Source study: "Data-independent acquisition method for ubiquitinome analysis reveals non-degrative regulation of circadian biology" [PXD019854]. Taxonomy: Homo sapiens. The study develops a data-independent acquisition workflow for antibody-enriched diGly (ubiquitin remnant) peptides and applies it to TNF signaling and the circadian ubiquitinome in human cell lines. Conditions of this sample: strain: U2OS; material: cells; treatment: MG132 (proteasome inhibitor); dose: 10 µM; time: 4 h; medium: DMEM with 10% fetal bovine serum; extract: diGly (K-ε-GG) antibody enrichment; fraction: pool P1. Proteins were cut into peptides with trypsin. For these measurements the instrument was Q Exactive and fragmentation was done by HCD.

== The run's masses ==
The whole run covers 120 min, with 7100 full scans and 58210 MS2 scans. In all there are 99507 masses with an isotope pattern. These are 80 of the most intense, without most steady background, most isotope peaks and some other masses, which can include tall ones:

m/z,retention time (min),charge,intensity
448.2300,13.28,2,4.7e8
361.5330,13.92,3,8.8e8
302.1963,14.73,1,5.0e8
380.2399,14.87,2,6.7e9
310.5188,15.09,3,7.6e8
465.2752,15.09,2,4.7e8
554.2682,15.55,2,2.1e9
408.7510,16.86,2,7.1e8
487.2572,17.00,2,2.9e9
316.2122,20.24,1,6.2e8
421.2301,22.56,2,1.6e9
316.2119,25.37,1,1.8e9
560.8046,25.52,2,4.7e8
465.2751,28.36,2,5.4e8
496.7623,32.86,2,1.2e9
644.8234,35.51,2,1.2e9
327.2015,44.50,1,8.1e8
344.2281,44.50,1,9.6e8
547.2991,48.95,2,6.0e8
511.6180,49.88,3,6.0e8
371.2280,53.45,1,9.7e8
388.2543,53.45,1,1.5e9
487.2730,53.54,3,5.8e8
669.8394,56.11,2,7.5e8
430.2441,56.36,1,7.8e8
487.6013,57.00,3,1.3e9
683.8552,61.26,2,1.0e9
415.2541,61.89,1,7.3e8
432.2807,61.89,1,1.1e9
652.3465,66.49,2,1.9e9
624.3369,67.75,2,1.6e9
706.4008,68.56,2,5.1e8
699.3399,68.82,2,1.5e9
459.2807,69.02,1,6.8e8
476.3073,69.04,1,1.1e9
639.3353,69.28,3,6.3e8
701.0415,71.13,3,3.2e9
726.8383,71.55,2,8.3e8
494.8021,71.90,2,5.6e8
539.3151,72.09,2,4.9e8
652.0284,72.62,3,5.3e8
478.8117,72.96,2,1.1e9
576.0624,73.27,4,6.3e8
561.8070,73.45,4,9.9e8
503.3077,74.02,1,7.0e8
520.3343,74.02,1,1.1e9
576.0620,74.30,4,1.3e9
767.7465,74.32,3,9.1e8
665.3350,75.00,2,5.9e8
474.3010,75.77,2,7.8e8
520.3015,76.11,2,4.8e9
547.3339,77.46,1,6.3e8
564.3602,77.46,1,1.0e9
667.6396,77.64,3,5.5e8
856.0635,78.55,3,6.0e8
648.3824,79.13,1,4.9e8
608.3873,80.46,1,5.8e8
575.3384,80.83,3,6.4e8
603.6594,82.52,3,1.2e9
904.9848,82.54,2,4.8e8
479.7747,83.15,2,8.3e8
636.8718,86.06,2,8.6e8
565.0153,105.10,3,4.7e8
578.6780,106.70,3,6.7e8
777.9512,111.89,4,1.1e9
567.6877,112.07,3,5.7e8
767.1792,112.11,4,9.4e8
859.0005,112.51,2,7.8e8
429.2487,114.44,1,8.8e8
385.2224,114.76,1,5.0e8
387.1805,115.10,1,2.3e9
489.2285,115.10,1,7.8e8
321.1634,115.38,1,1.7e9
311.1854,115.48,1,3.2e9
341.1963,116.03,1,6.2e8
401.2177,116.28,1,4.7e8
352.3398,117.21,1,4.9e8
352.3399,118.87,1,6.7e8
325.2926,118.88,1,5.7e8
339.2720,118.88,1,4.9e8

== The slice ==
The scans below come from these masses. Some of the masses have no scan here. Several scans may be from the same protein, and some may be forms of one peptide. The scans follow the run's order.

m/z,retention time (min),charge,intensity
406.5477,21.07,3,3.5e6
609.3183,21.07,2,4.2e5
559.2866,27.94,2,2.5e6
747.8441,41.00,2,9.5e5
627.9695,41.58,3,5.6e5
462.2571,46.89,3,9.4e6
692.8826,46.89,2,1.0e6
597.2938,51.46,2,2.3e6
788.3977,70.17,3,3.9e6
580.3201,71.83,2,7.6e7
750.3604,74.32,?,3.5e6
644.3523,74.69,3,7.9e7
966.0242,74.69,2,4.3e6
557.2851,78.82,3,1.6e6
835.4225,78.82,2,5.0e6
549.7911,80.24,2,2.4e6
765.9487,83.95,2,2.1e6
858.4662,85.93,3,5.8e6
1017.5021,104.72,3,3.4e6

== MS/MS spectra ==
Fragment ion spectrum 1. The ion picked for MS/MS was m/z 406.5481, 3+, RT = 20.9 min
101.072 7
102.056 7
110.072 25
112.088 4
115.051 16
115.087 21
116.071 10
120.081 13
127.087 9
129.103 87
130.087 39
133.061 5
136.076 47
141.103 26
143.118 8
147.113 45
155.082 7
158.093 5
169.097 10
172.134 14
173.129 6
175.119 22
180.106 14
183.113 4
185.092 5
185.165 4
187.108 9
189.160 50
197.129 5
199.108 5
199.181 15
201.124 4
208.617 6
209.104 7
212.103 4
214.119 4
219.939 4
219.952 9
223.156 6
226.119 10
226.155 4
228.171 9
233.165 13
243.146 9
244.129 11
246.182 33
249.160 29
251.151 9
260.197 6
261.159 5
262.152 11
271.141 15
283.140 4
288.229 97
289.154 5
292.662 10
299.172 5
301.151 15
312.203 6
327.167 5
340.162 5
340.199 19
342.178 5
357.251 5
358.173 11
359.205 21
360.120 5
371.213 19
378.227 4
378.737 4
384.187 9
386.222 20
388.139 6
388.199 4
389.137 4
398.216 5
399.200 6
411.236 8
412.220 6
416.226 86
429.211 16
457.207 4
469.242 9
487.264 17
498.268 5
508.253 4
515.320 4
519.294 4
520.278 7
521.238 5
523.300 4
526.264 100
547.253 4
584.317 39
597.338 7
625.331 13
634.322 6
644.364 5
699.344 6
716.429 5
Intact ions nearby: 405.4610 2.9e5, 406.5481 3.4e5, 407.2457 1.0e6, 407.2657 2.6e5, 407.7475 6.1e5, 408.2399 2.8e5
Matches:
- LYK(+114.04)DPAGPSR - high, 99%
Identified fragments:
175.119  y1
262.152  y2
359.205  y3
180.106  y3(2+)
416.226  y4
208.617  y4(2+)
487.264  y5
584.317  y6
292.662  y6(2+)
699.344  y7
519.294  b3
634.322  b4
158.093  y1-NH3
342.178  y3-NH3
398.216  y4-H2O
399.200  y4-NH3
249.160  a2
226.119  internal PAG
521.238  internal YK(+114.04)D
526.264  internal K(+114.04)DPA
112.088  immonium R-NH3
136.076  immonium Y

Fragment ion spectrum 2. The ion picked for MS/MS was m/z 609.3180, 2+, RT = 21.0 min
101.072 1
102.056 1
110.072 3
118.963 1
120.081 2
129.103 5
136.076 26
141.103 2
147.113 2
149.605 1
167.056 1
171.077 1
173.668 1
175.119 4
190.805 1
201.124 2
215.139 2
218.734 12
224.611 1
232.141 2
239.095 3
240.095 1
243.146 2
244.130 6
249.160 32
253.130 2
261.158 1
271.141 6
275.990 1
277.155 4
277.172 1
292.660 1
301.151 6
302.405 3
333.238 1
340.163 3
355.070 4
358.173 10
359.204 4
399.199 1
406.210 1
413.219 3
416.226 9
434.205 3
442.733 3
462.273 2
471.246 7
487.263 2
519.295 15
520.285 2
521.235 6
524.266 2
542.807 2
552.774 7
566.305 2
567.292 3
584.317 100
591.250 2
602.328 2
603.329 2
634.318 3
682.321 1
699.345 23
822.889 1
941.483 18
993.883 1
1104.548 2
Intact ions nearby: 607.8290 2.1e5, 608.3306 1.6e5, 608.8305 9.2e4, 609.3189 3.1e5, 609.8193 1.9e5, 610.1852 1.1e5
The same neutral mass as scan 1, in a different charge state and at about the same time. Shared peaks include scan 1's b4, y1, y3, y4, y5, y6, y6(2+) and y7.
Matches:
- LYK(+114.04)DPAGPSR - high, 99%
Identified fragments:
175.119  y1
359.204  y3
416.226  y4
487.263  y5
584.317  y6
292.660  y6(2+)
699.345  y7
941.483  y8
471.246  y8(2+)
1104.548  y9
552.774  y9(2+)
277.155  b2
519.295  b3
634.318  b4
399.199  y4-NH3
566.305  y6-H2O
567.292  y6-NH3
682.321  y7-NH3
249.160  a2
358.173  internal K(+114.04)D
406.210  internal YK(+114.04)
521.235  internal YK(+114.04)D
136.076  immonium Y

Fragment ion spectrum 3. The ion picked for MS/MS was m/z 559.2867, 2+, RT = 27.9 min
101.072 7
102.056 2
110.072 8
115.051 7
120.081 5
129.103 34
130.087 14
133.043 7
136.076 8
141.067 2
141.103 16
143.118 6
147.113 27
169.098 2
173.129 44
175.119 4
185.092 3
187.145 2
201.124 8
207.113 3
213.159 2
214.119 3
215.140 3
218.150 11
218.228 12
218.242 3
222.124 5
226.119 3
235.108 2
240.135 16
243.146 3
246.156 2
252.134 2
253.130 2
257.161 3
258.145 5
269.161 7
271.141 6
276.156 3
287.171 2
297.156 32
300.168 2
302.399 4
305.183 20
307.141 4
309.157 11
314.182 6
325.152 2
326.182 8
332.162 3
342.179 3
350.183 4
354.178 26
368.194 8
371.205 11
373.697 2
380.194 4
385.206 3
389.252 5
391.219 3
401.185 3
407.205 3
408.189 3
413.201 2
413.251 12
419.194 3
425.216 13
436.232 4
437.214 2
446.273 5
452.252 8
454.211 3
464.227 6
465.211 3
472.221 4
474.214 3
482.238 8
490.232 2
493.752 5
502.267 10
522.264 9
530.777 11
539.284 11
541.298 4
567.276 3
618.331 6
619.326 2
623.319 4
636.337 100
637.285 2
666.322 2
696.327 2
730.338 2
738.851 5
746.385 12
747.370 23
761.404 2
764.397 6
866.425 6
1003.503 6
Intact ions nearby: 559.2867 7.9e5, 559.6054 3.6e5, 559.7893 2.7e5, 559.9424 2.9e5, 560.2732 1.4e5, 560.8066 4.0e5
Matches:
- (-17.03)-QK(+114.04)QPSFSAK - high, 99%
Identified fragments:
147.113  y1
218.150  y2
305.183  y3
452.252  y4
539.284  y5
636.337  y6
764.397  y7
354.178  b2
482.238  b3
666.322  b5
129.103  y1-H2O
130.087  y1-NH3
201.124  y2-NH3
287.171  y3-H2O
618.331  y6-H2O
746.385  y7-H2O
747.370  y7-NH3
373.697  y7-H2O(2+)
464.227  b3-H2O
465.211  b3-NH3
325.152  b5-NH3(2+)
326.182  a2
185.092  internal PS
207.113  internal SF-CO
226.119  internal QP
235.108  internal SF
332.162  internal PSF
371.205  internal K(+114.04)Q
419.194  internal PSFS
490.232  internal PSFSA
101.072  immonium Q
120.081  immonium F

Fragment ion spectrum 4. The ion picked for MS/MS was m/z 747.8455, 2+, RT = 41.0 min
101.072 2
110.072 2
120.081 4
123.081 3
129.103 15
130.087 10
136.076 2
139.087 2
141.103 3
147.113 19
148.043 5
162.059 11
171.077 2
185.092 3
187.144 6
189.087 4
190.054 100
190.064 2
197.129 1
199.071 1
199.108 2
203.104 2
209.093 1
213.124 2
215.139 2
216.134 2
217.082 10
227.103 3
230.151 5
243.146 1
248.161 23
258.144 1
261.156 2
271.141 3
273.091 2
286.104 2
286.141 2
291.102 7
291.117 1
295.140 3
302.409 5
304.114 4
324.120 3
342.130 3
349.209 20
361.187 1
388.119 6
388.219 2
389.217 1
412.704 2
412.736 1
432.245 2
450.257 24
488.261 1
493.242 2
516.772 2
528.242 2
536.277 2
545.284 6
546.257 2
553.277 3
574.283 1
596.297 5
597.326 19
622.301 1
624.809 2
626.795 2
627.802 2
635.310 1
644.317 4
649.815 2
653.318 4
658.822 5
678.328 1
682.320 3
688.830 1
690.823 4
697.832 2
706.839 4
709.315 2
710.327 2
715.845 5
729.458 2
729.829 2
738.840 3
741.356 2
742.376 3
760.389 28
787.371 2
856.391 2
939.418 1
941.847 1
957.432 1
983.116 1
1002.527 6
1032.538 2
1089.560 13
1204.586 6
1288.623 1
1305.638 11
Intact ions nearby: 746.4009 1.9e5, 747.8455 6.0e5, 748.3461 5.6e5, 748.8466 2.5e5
Matches:
- (+42.01)-M(+15.99)TDSK(+114.04)YFTTTK - high, 99%
Identified fragments:
147.113  y1
248.161  y2
349.209  y3
450.257  y4
597.326  y5
760.389  y6
1002.527  y7
1089.560  y8
545.284  y8(2+)
1204.586  y9
1305.638  y10
653.318  y10(2+)
190.054  b1
291.102  b2
129.103  y1-H2O
130.087  y1-NH3
230.151  y2-H2O
432.245  y4-H2O
742.376  y6-H2O
536.277  y8-H2O(2+)
644.317  y10-H2O(2+)
227.103  b2-CH4SO
273.091  b2-H2O
342.130  b3-CH4SO
388.119  b3-H2O
162.059  a1
715.845  p-CH4SO(2+)
738.840  p-H2O(2+)
185.092  internal TT-H2O
189.087  internal TD-CO
199.071  internal TD-H2O
203.104  internal TT
217.082  internal TD
286.104  internal TDS-H2O
304.114  internal TDS
493.242  internal SK(+114.04)Y
553.277  internal K(+114.04)YF
120.081  immonium F
136.076  immonium Y

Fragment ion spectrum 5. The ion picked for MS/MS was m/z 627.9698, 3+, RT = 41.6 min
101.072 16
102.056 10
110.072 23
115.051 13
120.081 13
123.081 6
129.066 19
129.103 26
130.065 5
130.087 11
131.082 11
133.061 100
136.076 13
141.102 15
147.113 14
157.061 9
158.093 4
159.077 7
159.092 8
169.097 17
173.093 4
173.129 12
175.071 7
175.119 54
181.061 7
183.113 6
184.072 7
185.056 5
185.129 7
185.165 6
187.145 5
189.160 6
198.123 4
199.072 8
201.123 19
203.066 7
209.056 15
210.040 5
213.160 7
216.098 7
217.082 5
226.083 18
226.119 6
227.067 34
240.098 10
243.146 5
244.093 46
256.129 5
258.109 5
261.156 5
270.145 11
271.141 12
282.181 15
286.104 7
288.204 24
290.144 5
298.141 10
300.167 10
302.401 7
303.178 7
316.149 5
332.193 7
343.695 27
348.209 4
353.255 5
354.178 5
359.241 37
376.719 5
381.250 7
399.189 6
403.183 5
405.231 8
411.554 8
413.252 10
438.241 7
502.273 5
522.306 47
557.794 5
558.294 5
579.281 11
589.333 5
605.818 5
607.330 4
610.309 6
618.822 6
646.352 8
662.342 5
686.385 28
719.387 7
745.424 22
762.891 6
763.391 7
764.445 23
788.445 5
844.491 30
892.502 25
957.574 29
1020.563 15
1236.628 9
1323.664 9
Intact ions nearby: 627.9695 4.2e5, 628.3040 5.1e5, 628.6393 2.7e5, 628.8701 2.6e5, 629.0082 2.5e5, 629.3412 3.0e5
Matches:
- DQN(+0.98)SLSSEQQK(+114.04)YAIR - fairly high, 90%
Identified fragments:
175.119  y1
288.204  y2
359.241  y3
522.306  y4
764.445  y5
892.502  y6
1020.563  y7
1236.628  y9
618.822  y9(2+)
1323.664  y10
662.342  y10(2+)
244.093  b2
158.093  y1-NH3
438.241  y6-NH3(2+)
502.273  y7-NH3(2+)
610.309  y9-NH3(2+)
226.083  b2-H2O
227.067  b2-NH3
216.098  a2
298.141  internal N(+0.98)SL-H2O
316.149  internal N(+0.98)SL
403.183  internal N(+0.98)SLS
101.072  immonium Q
102.056  immonium E
136.076  immonium Y

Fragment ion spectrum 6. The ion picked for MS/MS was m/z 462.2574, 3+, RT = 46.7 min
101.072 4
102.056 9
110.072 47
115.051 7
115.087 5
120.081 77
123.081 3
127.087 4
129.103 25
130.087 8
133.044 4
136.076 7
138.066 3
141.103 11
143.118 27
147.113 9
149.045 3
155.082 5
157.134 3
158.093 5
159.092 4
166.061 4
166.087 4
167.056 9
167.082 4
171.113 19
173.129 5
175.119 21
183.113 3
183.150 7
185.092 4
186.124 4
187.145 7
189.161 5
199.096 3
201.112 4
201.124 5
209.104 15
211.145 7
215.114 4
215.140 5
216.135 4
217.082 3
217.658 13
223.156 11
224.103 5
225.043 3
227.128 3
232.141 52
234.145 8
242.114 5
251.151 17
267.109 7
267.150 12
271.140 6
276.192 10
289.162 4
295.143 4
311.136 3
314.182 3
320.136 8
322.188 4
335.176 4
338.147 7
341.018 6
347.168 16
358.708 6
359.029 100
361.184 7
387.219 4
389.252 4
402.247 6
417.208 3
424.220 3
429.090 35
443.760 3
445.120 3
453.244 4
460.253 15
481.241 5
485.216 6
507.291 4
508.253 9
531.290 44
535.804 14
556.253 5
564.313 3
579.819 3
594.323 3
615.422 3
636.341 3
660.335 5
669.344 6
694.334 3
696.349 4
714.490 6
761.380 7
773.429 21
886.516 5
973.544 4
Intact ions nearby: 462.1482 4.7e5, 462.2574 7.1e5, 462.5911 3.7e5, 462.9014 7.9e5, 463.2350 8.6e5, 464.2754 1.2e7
Matches:
- LGSGPSIK(+114.04)ALDGR - high, 99%
Identified fragments:
175.119  y1
232.141  y2
347.168  y3
460.253  y4
531.290  y5
773.429  y6
387.219  y6(2+)
886.516  y7
443.760  y7(2+)
973.544  y8
535.804  y9(2+)
564.313  y10(2+)
636.341  y12(2+)
171.113  b2
158.093  y1-NH3
215.114  y2-NH3
481.241  b6-H2O
594.323  b7-H2O
143.118  a2
224.103  internal SGP-H2O
242.114  internal SGP

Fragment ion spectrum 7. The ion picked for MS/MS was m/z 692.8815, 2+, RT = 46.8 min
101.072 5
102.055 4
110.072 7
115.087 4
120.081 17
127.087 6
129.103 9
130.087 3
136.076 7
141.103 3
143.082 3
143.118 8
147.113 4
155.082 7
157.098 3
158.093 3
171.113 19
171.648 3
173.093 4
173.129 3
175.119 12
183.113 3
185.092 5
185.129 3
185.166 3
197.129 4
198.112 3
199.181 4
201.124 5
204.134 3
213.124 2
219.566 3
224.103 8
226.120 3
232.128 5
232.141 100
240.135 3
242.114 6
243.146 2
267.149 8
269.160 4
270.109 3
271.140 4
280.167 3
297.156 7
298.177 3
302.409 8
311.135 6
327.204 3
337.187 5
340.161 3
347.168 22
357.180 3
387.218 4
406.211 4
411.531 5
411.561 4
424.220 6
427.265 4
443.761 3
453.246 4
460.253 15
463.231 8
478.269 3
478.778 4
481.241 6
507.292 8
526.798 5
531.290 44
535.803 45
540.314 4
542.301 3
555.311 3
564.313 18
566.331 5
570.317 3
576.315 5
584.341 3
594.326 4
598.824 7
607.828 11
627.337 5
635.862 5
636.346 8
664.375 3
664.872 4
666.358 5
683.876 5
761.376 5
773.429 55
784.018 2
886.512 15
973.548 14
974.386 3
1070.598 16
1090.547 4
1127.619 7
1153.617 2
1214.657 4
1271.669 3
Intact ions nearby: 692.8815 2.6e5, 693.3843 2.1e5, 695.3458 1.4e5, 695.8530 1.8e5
Same neutral mass as scan 6, in a different charge state and at about the same time. Recurring here: that scan's y6, y6(2+), y7, y7(2+), y8, y9(2+), y10(2+) and y12(2+).
Matches:
- LGSGPSIK(+114.04)ALDGR - high, 99%
Identified fragments:
175.119  y1
232.141  y2
347.168  y3
460.253  y4
531.290  y5
773.429  y6
387.218  y6(2+)
886.512  y7
443.761  y7(2+)
973.548  y8
1070.598  y9
535.803  y9(2+)
1127.619  y10
564.313  y10(2+)
1214.657  y11
607.828  y11(2+)
1271.669  y12
636.346  y12(2+)
171.113  b2
1153.617  b11
158.093  y1-NH3
478.269  y8-H2O(2+)
526.798  y9-H2O(2+)
555.311  y10-H2O(2+)
598.824  y11-H2O(2+)
627.337  y12-H2O(2+)
240.135  b3-H2O
297.156  b4-H2O
481.241  b6-H2O
594.326  b7-H2O
143.118  a2
683.876  p-H2O(2+)
127.087  internal GP-CO
155.082  internal GP
157.098  internal PS-CO
173.129  internal SI-CO
183.113  internal SI-H2O
185.092  internal PS
185.129  internal AL
201.124  internal SI
224.103  internal SGP-H2O
242.114  internal SGP
280.167  internal PSI-H2O
298.177  internal PSI
357.180  internal ALDG
427.265  internal IK(+114.04)A
540.314  internal PSIK(+114.04)

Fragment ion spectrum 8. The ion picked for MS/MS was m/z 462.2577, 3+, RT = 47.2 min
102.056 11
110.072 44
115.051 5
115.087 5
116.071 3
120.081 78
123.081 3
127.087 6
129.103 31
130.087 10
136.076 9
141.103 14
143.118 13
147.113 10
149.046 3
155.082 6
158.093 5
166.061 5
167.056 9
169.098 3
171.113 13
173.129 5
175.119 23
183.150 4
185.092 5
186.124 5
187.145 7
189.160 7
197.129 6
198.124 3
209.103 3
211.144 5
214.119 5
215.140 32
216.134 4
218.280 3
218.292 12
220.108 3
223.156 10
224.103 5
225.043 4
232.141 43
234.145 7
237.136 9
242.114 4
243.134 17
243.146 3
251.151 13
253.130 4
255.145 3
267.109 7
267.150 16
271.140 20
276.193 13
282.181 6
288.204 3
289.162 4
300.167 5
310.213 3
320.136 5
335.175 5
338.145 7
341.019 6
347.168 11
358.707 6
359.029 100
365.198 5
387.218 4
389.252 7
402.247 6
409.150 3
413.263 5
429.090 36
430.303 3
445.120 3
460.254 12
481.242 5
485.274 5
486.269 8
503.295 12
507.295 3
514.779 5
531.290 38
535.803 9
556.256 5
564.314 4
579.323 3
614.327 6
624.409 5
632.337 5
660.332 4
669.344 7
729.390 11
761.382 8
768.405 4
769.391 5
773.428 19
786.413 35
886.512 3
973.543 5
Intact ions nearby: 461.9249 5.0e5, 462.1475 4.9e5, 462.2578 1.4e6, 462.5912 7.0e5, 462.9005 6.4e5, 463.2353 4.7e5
Same precursor as scan 6. Shared peaks include that scan's y4, y5, y6, y6(2+), y7, y8, y9(2+) and y10(2+).
Matches:
- LGSGPSIK(+114.04)ALDGR - high, 99%
Identified fragments:
175.119  y1
232.141  y2
347.168  y3
460.254  y4
531.290  y5
773.428  y6
387.218  y6(2+)
886.512  y7
973.543  y8
535.803  y9(2+)
564.314  y10(2+)
171.113  b2
158.093  y1-NH3
481.242  b6-H2O
143.118  a2

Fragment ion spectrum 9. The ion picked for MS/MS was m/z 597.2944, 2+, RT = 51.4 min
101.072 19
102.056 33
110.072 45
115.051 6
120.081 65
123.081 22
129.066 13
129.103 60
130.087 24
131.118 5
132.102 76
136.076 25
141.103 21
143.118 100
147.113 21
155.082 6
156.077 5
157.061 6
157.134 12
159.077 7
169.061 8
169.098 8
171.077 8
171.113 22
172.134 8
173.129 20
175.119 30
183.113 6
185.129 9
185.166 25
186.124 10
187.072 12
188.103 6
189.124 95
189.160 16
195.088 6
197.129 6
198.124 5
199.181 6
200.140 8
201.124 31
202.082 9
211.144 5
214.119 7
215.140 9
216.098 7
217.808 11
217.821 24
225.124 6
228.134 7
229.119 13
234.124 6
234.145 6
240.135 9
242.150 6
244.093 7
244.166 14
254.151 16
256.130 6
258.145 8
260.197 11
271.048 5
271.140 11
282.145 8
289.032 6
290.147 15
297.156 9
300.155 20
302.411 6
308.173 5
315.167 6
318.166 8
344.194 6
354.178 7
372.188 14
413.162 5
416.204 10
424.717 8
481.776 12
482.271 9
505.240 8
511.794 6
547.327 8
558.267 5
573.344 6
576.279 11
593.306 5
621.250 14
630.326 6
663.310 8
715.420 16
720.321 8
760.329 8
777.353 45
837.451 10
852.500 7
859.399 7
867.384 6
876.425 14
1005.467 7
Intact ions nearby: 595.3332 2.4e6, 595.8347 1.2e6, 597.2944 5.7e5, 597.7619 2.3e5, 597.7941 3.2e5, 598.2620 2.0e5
Matches:
- K(+114.04)EGFSNVEGI - high, 99%
Identified fragments:
132.102  y1
189.124  y2
318.166  y3
372.188  b2
576.279  b4
663.310  b5
777.353  b6
876.425  b7
1005.467  b8
171.113  y2-H2O
300.155  y3-H2O
354.178  b2-H2O
558.267  b4-H2O
760.329  b6-NH3
859.399  b7-NH3
344.194  a2
102.056  immonium E
120.081  immonium F

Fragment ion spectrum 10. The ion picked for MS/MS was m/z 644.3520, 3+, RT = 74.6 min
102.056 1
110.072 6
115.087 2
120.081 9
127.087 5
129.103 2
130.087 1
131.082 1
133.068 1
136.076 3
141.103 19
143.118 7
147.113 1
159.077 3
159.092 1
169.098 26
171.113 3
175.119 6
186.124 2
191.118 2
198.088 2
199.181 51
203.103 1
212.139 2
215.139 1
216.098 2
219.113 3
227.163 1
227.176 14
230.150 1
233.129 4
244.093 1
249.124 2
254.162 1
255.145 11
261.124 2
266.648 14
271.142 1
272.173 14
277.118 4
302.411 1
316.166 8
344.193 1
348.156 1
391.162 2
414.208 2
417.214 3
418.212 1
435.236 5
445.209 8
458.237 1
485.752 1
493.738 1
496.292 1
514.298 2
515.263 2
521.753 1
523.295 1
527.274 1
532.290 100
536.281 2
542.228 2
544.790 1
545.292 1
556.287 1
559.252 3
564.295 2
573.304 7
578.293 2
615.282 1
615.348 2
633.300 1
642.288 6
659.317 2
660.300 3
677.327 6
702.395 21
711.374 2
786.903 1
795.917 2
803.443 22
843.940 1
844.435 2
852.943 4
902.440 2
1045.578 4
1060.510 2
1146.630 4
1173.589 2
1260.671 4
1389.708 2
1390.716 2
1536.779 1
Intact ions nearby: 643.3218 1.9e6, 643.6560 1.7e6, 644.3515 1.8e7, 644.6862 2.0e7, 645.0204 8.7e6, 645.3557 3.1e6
Matches:
- LLPAFENTK(+114.04)TGIPYPR - high, 99%
Identified fragments:
175.119  y1
272.173  y2
435.236  y3
532.290  y4
266.648  y4(2+)
702.395  y6
803.443  y7
1045.578  y8
523.295  y8(2+)
1146.630  y9
1260.671  y10
1389.708  y11
1536.779  y12
852.943  y14(2+)
227.176  b2
254.162  y2-H2O
255.145  y2-NH3
418.212  y3-NH3
515.263  y4-NH3
843.940  y14-H2O(2+)
844.435  y14-NH3(2+)
199.181  a2
131.082  internal TG-CO
141.103  internal PA-CO
143.118  internal GI-CO
159.077  internal TG
169.098  internal PA
171.113  internal GI
191.118  internal AF-CO
198.088  internal NT-H2O
216.098  internal NT
219.113  internal AF
233.129  internal PY-CO
244.093  internal EN
249.124  internal FE-CO
261.124  internal PY
277.118  internal FE
316.166  internal PAF
344.193  internal TK(+114.04)
348.156  internal AFE
391.162  internal FEN
445.209  internal PAFE
458.237  internal NTK(+114.04)
514.298  internal K(+114.04)TGI
559.252  internal PAFEN
660.300  internal PAFENT
102.056  immonium E
120.081  immonium F
136.076  immonium Y
1390.716  y11 isotope

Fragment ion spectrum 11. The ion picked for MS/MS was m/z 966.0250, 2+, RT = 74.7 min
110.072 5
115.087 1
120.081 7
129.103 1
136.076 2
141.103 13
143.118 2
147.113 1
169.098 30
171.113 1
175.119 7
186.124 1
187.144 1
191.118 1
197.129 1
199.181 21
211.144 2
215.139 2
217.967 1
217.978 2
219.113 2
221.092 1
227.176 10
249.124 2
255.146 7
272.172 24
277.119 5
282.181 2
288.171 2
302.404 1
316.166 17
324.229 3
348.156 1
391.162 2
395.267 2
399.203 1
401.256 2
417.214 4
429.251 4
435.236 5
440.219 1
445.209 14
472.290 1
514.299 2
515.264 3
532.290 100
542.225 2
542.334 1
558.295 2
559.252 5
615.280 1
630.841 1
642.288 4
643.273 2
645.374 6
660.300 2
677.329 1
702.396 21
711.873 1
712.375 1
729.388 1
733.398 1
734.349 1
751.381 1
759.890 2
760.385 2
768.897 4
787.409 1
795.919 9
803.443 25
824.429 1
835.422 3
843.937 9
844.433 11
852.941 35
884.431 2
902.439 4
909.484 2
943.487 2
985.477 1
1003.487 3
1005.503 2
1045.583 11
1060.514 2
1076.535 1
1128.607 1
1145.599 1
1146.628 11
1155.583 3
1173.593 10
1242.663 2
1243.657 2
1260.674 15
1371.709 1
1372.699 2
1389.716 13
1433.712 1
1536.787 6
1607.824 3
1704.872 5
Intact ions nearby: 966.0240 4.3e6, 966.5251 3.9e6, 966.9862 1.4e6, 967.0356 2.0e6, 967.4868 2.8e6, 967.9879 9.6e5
The same neutral mass as scan 10, in a different charge state and at about the same time. Shared peaks include that scan's y6, y7, y8, y9, y10, y11, y12 and y14(2+).
Matches:
- LLPAFENTK(+114.04)TGIPYPR - high, 99%
Identified fragments:
175.119  y1
272.172  y2
435.236  y3
532.290  y4
645.374  y5
702.396  y6
803.443  y7
1045.583  y8
1146.628  y9
1260.674  y10
630.841  y10(2+)
1389.716  y11
1536.787  y12
768.897  y12(2+)
1607.824  y13
1704.872  y14
852.941  y14(2+)
909.484  y15(2+)
227.176  b2
324.229  b3
395.267  b4
542.334  b5
1128.607  b9
255.146  y2-NH3
515.264  y4-NH3
1242.663  y10-H2O
1243.657  y10-NH3
1371.709  y11-H2O
1372.699  y11-NH3
759.890  y12-H2O(2+)
760.385  y12-NH3(2+)
843.937  y14-H2O(2+)
844.433  y14-NH3(2+)
199.181  a2
141.103  internal PA-CO
143.118  internal GI-CO
169.098  internal PA
171.113  internal GI
191.118  internal AF-CO
211.144  internal LP
219.113  internal AF
249.124  internal FE-CO
277.119  internal FE
282.181  internal LPA
316.166  internal PAF
348.156  internal AFE
391.162  internal FEN
429.251  internal LPAF
445.209  internal PAFE
514.299  internal K(+114.04)TGI
559.252  internal PAFEN
660.300  internal PAFENT
120.081  immonium F
136.076  immonium Y

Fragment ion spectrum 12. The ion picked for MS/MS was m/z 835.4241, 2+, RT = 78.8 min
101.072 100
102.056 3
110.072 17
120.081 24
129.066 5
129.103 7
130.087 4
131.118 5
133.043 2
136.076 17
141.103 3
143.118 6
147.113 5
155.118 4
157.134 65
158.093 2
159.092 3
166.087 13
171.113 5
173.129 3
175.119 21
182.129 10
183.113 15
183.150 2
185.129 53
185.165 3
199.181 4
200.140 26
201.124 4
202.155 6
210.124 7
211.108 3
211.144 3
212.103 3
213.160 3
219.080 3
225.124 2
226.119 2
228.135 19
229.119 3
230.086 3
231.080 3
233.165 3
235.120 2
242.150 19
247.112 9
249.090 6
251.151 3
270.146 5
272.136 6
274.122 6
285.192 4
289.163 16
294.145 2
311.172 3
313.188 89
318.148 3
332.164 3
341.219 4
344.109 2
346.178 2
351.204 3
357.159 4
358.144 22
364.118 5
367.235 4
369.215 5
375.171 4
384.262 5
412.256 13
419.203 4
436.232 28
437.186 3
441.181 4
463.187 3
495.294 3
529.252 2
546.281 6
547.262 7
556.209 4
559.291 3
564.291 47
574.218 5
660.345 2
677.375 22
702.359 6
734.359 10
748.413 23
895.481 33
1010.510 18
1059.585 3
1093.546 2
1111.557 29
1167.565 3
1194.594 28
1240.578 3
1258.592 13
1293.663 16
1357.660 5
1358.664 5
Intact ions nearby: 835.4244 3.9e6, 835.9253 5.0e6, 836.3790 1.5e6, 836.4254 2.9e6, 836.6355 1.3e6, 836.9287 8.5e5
Matches:
- ALQVM(+15.99)TDFAIQFNR - high, 99%
Identified fragments:
175.119  y1
289.163  y2
436.232  y3
564.291  y4
677.375  y5
748.413  y6
895.481  y7
1010.510  y8
1111.557  y9
1258.592  y10
1357.660  y11
185.129  b2
313.188  b3
412.256  b4
559.291  b5
660.345  b6
158.093  y1-NH3
272.136  y2-NH3
419.203  y3-NH3
546.281  y4-H2O
547.262  y4-NH3
1093.546  y9-H2O
1194.594  y10-CH4SO
1240.578  y10-H2O
1293.663  y11-CH4SO
734.359  y12-H2O(2+)
495.294  b5-CH4SO
157.134  a2
285.192  a3
384.262  a4
200.140  internal QV-CO
228.135  internal QV
231.080  internal M(+15.99)T-H2O
242.150  internal LQ
247.112  internal VM(+15.99)
249.090  internal M(+15.99)T
341.219  internal LQV
364.118  internal M(+15.99)TD
375.171  internal QVM(+15.99)
463.187  internal VM(+15.99)TD
101.072  immonium Q
120.081  immonium F
1358.664  y11 isotope

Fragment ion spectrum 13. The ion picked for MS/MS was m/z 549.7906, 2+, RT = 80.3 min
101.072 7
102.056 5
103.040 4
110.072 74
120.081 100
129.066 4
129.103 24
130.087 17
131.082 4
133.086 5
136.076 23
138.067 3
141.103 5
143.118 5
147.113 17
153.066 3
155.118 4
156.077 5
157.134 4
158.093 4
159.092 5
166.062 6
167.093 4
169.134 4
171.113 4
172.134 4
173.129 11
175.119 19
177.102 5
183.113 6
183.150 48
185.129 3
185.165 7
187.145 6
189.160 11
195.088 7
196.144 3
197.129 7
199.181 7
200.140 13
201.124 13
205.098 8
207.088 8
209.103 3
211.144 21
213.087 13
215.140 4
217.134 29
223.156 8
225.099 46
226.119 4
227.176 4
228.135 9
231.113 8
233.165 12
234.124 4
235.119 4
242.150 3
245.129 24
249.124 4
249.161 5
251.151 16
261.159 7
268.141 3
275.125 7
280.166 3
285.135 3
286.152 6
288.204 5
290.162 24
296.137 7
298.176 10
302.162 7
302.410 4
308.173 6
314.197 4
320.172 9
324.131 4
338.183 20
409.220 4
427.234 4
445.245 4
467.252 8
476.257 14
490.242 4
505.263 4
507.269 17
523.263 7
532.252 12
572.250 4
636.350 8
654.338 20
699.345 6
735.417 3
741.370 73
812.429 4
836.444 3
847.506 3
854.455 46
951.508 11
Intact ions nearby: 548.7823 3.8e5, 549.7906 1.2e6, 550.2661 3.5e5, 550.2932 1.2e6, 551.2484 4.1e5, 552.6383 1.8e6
Matches:
- FPLSFGFQR - high, 99%
Identified fragments:
175.119  y1
507.269  y4
654.338  y5
741.370  y6
854.455  y7
951.508  y8
476.257  y8(2+)
245.129  b2
445.245  b4
158.093  y1-NH3
286.152  y2-NH3
490.242  y4-NH3
836.444  y7-H2O
467.252  y8-H2O(2+)
427.234  b4-H2O
217.134  a2
280.166  internal PLS-H2O
298.176  internal PLS
101.072  immonium Q
120.081  immonium F

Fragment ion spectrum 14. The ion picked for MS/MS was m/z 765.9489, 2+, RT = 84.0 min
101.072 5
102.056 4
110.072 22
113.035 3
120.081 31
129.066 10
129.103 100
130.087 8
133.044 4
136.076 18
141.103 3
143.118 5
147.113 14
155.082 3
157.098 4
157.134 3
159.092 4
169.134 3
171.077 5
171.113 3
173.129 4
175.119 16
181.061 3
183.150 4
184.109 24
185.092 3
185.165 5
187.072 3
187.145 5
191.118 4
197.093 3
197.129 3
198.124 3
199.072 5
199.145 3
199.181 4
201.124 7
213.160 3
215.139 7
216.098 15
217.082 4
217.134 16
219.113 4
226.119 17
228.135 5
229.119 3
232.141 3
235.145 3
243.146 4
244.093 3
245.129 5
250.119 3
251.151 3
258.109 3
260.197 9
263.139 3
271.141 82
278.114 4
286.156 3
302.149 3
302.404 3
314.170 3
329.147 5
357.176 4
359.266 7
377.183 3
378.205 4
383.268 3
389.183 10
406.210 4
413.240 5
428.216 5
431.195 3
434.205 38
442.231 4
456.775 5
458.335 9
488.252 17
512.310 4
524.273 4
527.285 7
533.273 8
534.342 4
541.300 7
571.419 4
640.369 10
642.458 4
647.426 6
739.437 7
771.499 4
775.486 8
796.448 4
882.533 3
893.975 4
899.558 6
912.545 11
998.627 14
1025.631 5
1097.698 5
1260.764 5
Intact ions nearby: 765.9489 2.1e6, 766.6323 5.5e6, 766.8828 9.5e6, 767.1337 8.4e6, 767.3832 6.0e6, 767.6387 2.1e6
Matches:
- (+57.02)-VNYVVQEAIVVIK - fairly high, 90%
Identified fragments:
147.113  y1
260.197  y2
359.266  y3
458.335  y4
571.419  y5
642.458  y6
771.499  y7
899.558  y8
998.627  y9
1097.698  y10
1260.764  y11
157.098  b1
271.141  b2
434.205  b3
533.273  b4
130.087  y1-NH3
882.533  y8-NH3
129.103  a1
243.146  a2
406.210  a3
185.165  internal IV-CO
199.145  internal VV
213.160  internal IV
228.135  internal VQ
235.145  internal YV-CO
250.119  internal NY-CO
258.109  internal QE
263.139  internal YV
278.114  internal NY
314.170  internal EAI
329.147  internal QEA
357.176  internal VQE
377.183  internal NYV
383.268  internal AIVV
413.240  internal EAIV
428.216  internal VQEA
442.231  internal QEAI
101.072  immonium Q
102.056  immonium E
136.076  immonium Y

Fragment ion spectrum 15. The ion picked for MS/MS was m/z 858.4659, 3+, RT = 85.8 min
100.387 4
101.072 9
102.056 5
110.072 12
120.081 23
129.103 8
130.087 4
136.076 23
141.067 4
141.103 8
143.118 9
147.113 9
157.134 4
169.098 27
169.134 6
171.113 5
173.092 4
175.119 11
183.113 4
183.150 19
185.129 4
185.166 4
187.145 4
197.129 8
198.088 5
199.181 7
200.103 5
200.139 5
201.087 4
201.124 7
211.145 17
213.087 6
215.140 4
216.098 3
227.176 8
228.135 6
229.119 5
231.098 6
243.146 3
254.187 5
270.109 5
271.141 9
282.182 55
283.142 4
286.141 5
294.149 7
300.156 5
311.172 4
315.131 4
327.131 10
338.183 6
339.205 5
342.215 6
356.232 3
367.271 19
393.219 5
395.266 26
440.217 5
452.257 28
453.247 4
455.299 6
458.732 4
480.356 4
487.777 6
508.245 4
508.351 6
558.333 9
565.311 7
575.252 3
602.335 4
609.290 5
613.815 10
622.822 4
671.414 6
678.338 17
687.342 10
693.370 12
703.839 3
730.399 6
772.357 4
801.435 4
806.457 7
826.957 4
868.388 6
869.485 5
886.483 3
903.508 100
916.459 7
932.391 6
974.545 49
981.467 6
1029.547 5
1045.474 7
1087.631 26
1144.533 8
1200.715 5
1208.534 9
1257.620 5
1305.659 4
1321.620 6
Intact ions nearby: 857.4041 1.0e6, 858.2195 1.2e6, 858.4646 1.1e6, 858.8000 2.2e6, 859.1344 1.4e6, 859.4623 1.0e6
Matches:
- VK(+114.04)LM(+15.99)QADLGGTEILAPLQNIYR - high, 99%
Identified fragments:
175.119  y1
338.183  y2
565.311  y4
693.370  y5
806.457  y6
903.508  y7
452.257  y7(2+)
974.545  y8
487.777  y8(2+)
1087.631  y9
1200.715  y10
342.215  b2
455.299  b3
602.335  b4
730.399  b5
801.435  b6
916.459  b7
458.732  b7(2+)
1029.547  b8
622.822  b11(2+)
687.342  b12(2+)
886.483  y7-NH3
613.815  b11-H2O(2+)
678.338  b12-H2O(2+)
198.088  internal GGT-H2O
216.098  internal GGT
228.135  internal LGG
282.182  internal LAP
286.141  internal DLG
300.156  internal ADL
315.131  internal QAD
339.205  internal PLQ
395.266  internal ILAP
453.247  internal PLQN
101.072  immonium Q
102.056  immonium E
136.076  immonium Y

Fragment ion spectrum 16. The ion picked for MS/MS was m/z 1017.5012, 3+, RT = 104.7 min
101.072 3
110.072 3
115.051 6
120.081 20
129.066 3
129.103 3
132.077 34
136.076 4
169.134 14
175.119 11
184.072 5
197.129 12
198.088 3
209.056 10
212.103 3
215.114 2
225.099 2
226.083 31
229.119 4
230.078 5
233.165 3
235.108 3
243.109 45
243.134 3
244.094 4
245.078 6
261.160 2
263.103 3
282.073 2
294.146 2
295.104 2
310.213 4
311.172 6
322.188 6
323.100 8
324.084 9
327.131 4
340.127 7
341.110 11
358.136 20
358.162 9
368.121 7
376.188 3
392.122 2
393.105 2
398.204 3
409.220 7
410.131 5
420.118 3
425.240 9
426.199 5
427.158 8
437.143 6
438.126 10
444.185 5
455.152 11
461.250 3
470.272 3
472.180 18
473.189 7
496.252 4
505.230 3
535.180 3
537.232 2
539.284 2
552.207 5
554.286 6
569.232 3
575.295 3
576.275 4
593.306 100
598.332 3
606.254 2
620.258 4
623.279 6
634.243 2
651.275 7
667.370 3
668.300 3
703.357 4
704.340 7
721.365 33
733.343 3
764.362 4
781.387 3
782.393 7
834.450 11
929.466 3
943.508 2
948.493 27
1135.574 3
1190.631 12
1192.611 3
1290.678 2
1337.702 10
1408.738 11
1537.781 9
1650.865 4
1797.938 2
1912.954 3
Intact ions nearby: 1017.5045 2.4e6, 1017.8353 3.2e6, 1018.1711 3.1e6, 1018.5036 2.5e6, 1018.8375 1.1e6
Matches:
- NQDNPVIDEIDFLEAFK(+114.04)NIQPSSFR - high, 99%
Identified fragments:
175.119  y1
322.188  y2
409.220  y3
496.252  y4
593.306  y5
721.365  y6
834.450  y7
948.493  y8
1190.631  y9
1337.702  y10
1408.738  y11
1537.781  y12
1650.865  y13
1797.938  y14
1912.954  y15
243.109  b2
358.136  b3
472.180  b4
569.232  b5
668.300  b6
781.387  b7
575.295  y5-H2O
576.275  y5-NH3
703.357  y6-H2O
704.340  y6-NH3
225.099  b2-H2O
226.083  b2-NH3
340.127  b3-H2O
341.110  b3-NH3
455.152  b4-NH3
552.207  b5-NH3
651.275  b6-NH3
764.362  b7-NH3
215.114  a2
444.185  a4
169.134  internal PV-CO
197.129  internal PV
212.103  internal NP
229.119  internal ID
230.078  internal DN
233.165  internal FL-CO
235.108  internal SF
243.134  internal EI
244.094  internal QD
245.078  internal DE
261.160  internal FL
263.103  internal DF
310.213  internal PVI
311.172  internal NPV
327.131  internal DNP
358.162  internal IDE
376.188  internal IDF
425.240  internal PVID
426.199  internal DNPV
461.250  internal AFK(+114.04)
470.272  internal K(+114.04)NI
473.189  internal DEID
505.230  internal EIDF
554.286  internal PVIDE
598.332  internal K(+114.04)NIQ
667.370  internal PVIDEI
101.072  immonium Q
120.081  immonium F

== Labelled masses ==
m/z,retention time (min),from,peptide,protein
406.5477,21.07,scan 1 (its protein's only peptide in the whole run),LYK(+114.04)DPAGPSR,HECTD3 (rests on one peptide)
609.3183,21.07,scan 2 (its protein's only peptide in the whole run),LYK(+114.04)DPAGPSR,HECTD3 (rests on one peptide)
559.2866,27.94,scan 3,(-17.03)-QK(+114.04)QPSFSAK,PTTG1 (or a close relative)
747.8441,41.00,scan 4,(+42.01)-M(+15.99)TDSK(+114.04)YFTTTK,AP1B1
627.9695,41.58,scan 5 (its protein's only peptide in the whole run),DQN(+0.98)SLSSEQQK(+114.04)YAIR,LPCAT3 (rests on one peptide)
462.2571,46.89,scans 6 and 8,LGSGPSIK(+114.04)ALDGR,PTTG1 (or a close relative)
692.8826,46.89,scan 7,LGSGPSIK(+114.04)ALDGR,PTTG1 (or a close relative)
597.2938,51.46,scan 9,K(+114.04)EGFSNVEGI,AFG2B
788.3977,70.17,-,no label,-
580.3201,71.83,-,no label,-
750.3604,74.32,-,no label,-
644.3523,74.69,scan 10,LLPAFENTK(+114.04)TGIPYPR,EDEM1
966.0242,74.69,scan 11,LLPAFENTK(+114.04)TGIPYPR,EDEM1
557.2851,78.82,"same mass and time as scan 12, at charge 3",ALQVM(+15.99)TDFAIQFNR,AP1B1
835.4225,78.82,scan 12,ALQVM(+15.99)TDFAIQFNR,AP1B1
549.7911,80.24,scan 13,FPLSFGFQR,EDEM1
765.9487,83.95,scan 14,(+57.02)-VNYVVQEAIVVIK,AP1B1
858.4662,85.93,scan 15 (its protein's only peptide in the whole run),VK(+114.04)LM(+15.99)QADLGGTEILAPLQNIYR,VWA5A (rests on one peptide)
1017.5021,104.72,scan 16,NQDNPVIDEIDFLEAFK(+114.04)NIQPSSFR,AFG2B

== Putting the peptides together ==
- Scans 3, 6, 7 and 8: 2 peptides of Securin (PTTG1, O95997). These scans cover residues 26-38 and 83-91 of its 202 residues. Each could also come from a close relative.
- Scans 4, 12 and 14: 3 peptides of AP-1 complex subunit beta-1 (AP1B1, Q10567). These scans cover residues 1-11, 403-415 and 755-768 of its 949 residues.
- Scans 9 and 16: 2 peptides of ATPase family gene 2 protein homolog B (AFG2B, Q9BVQ7). These scans cover residues 426-450 and 744-753 of its 753 residues.
- Scans 10, 11 and 13: 2 peptides of ER degradation-enhancing alpha-mannosidase-like protein 1 (EDEM1, Q92611). These scans cover residues 37-45 and 271-286 of its 657 residues.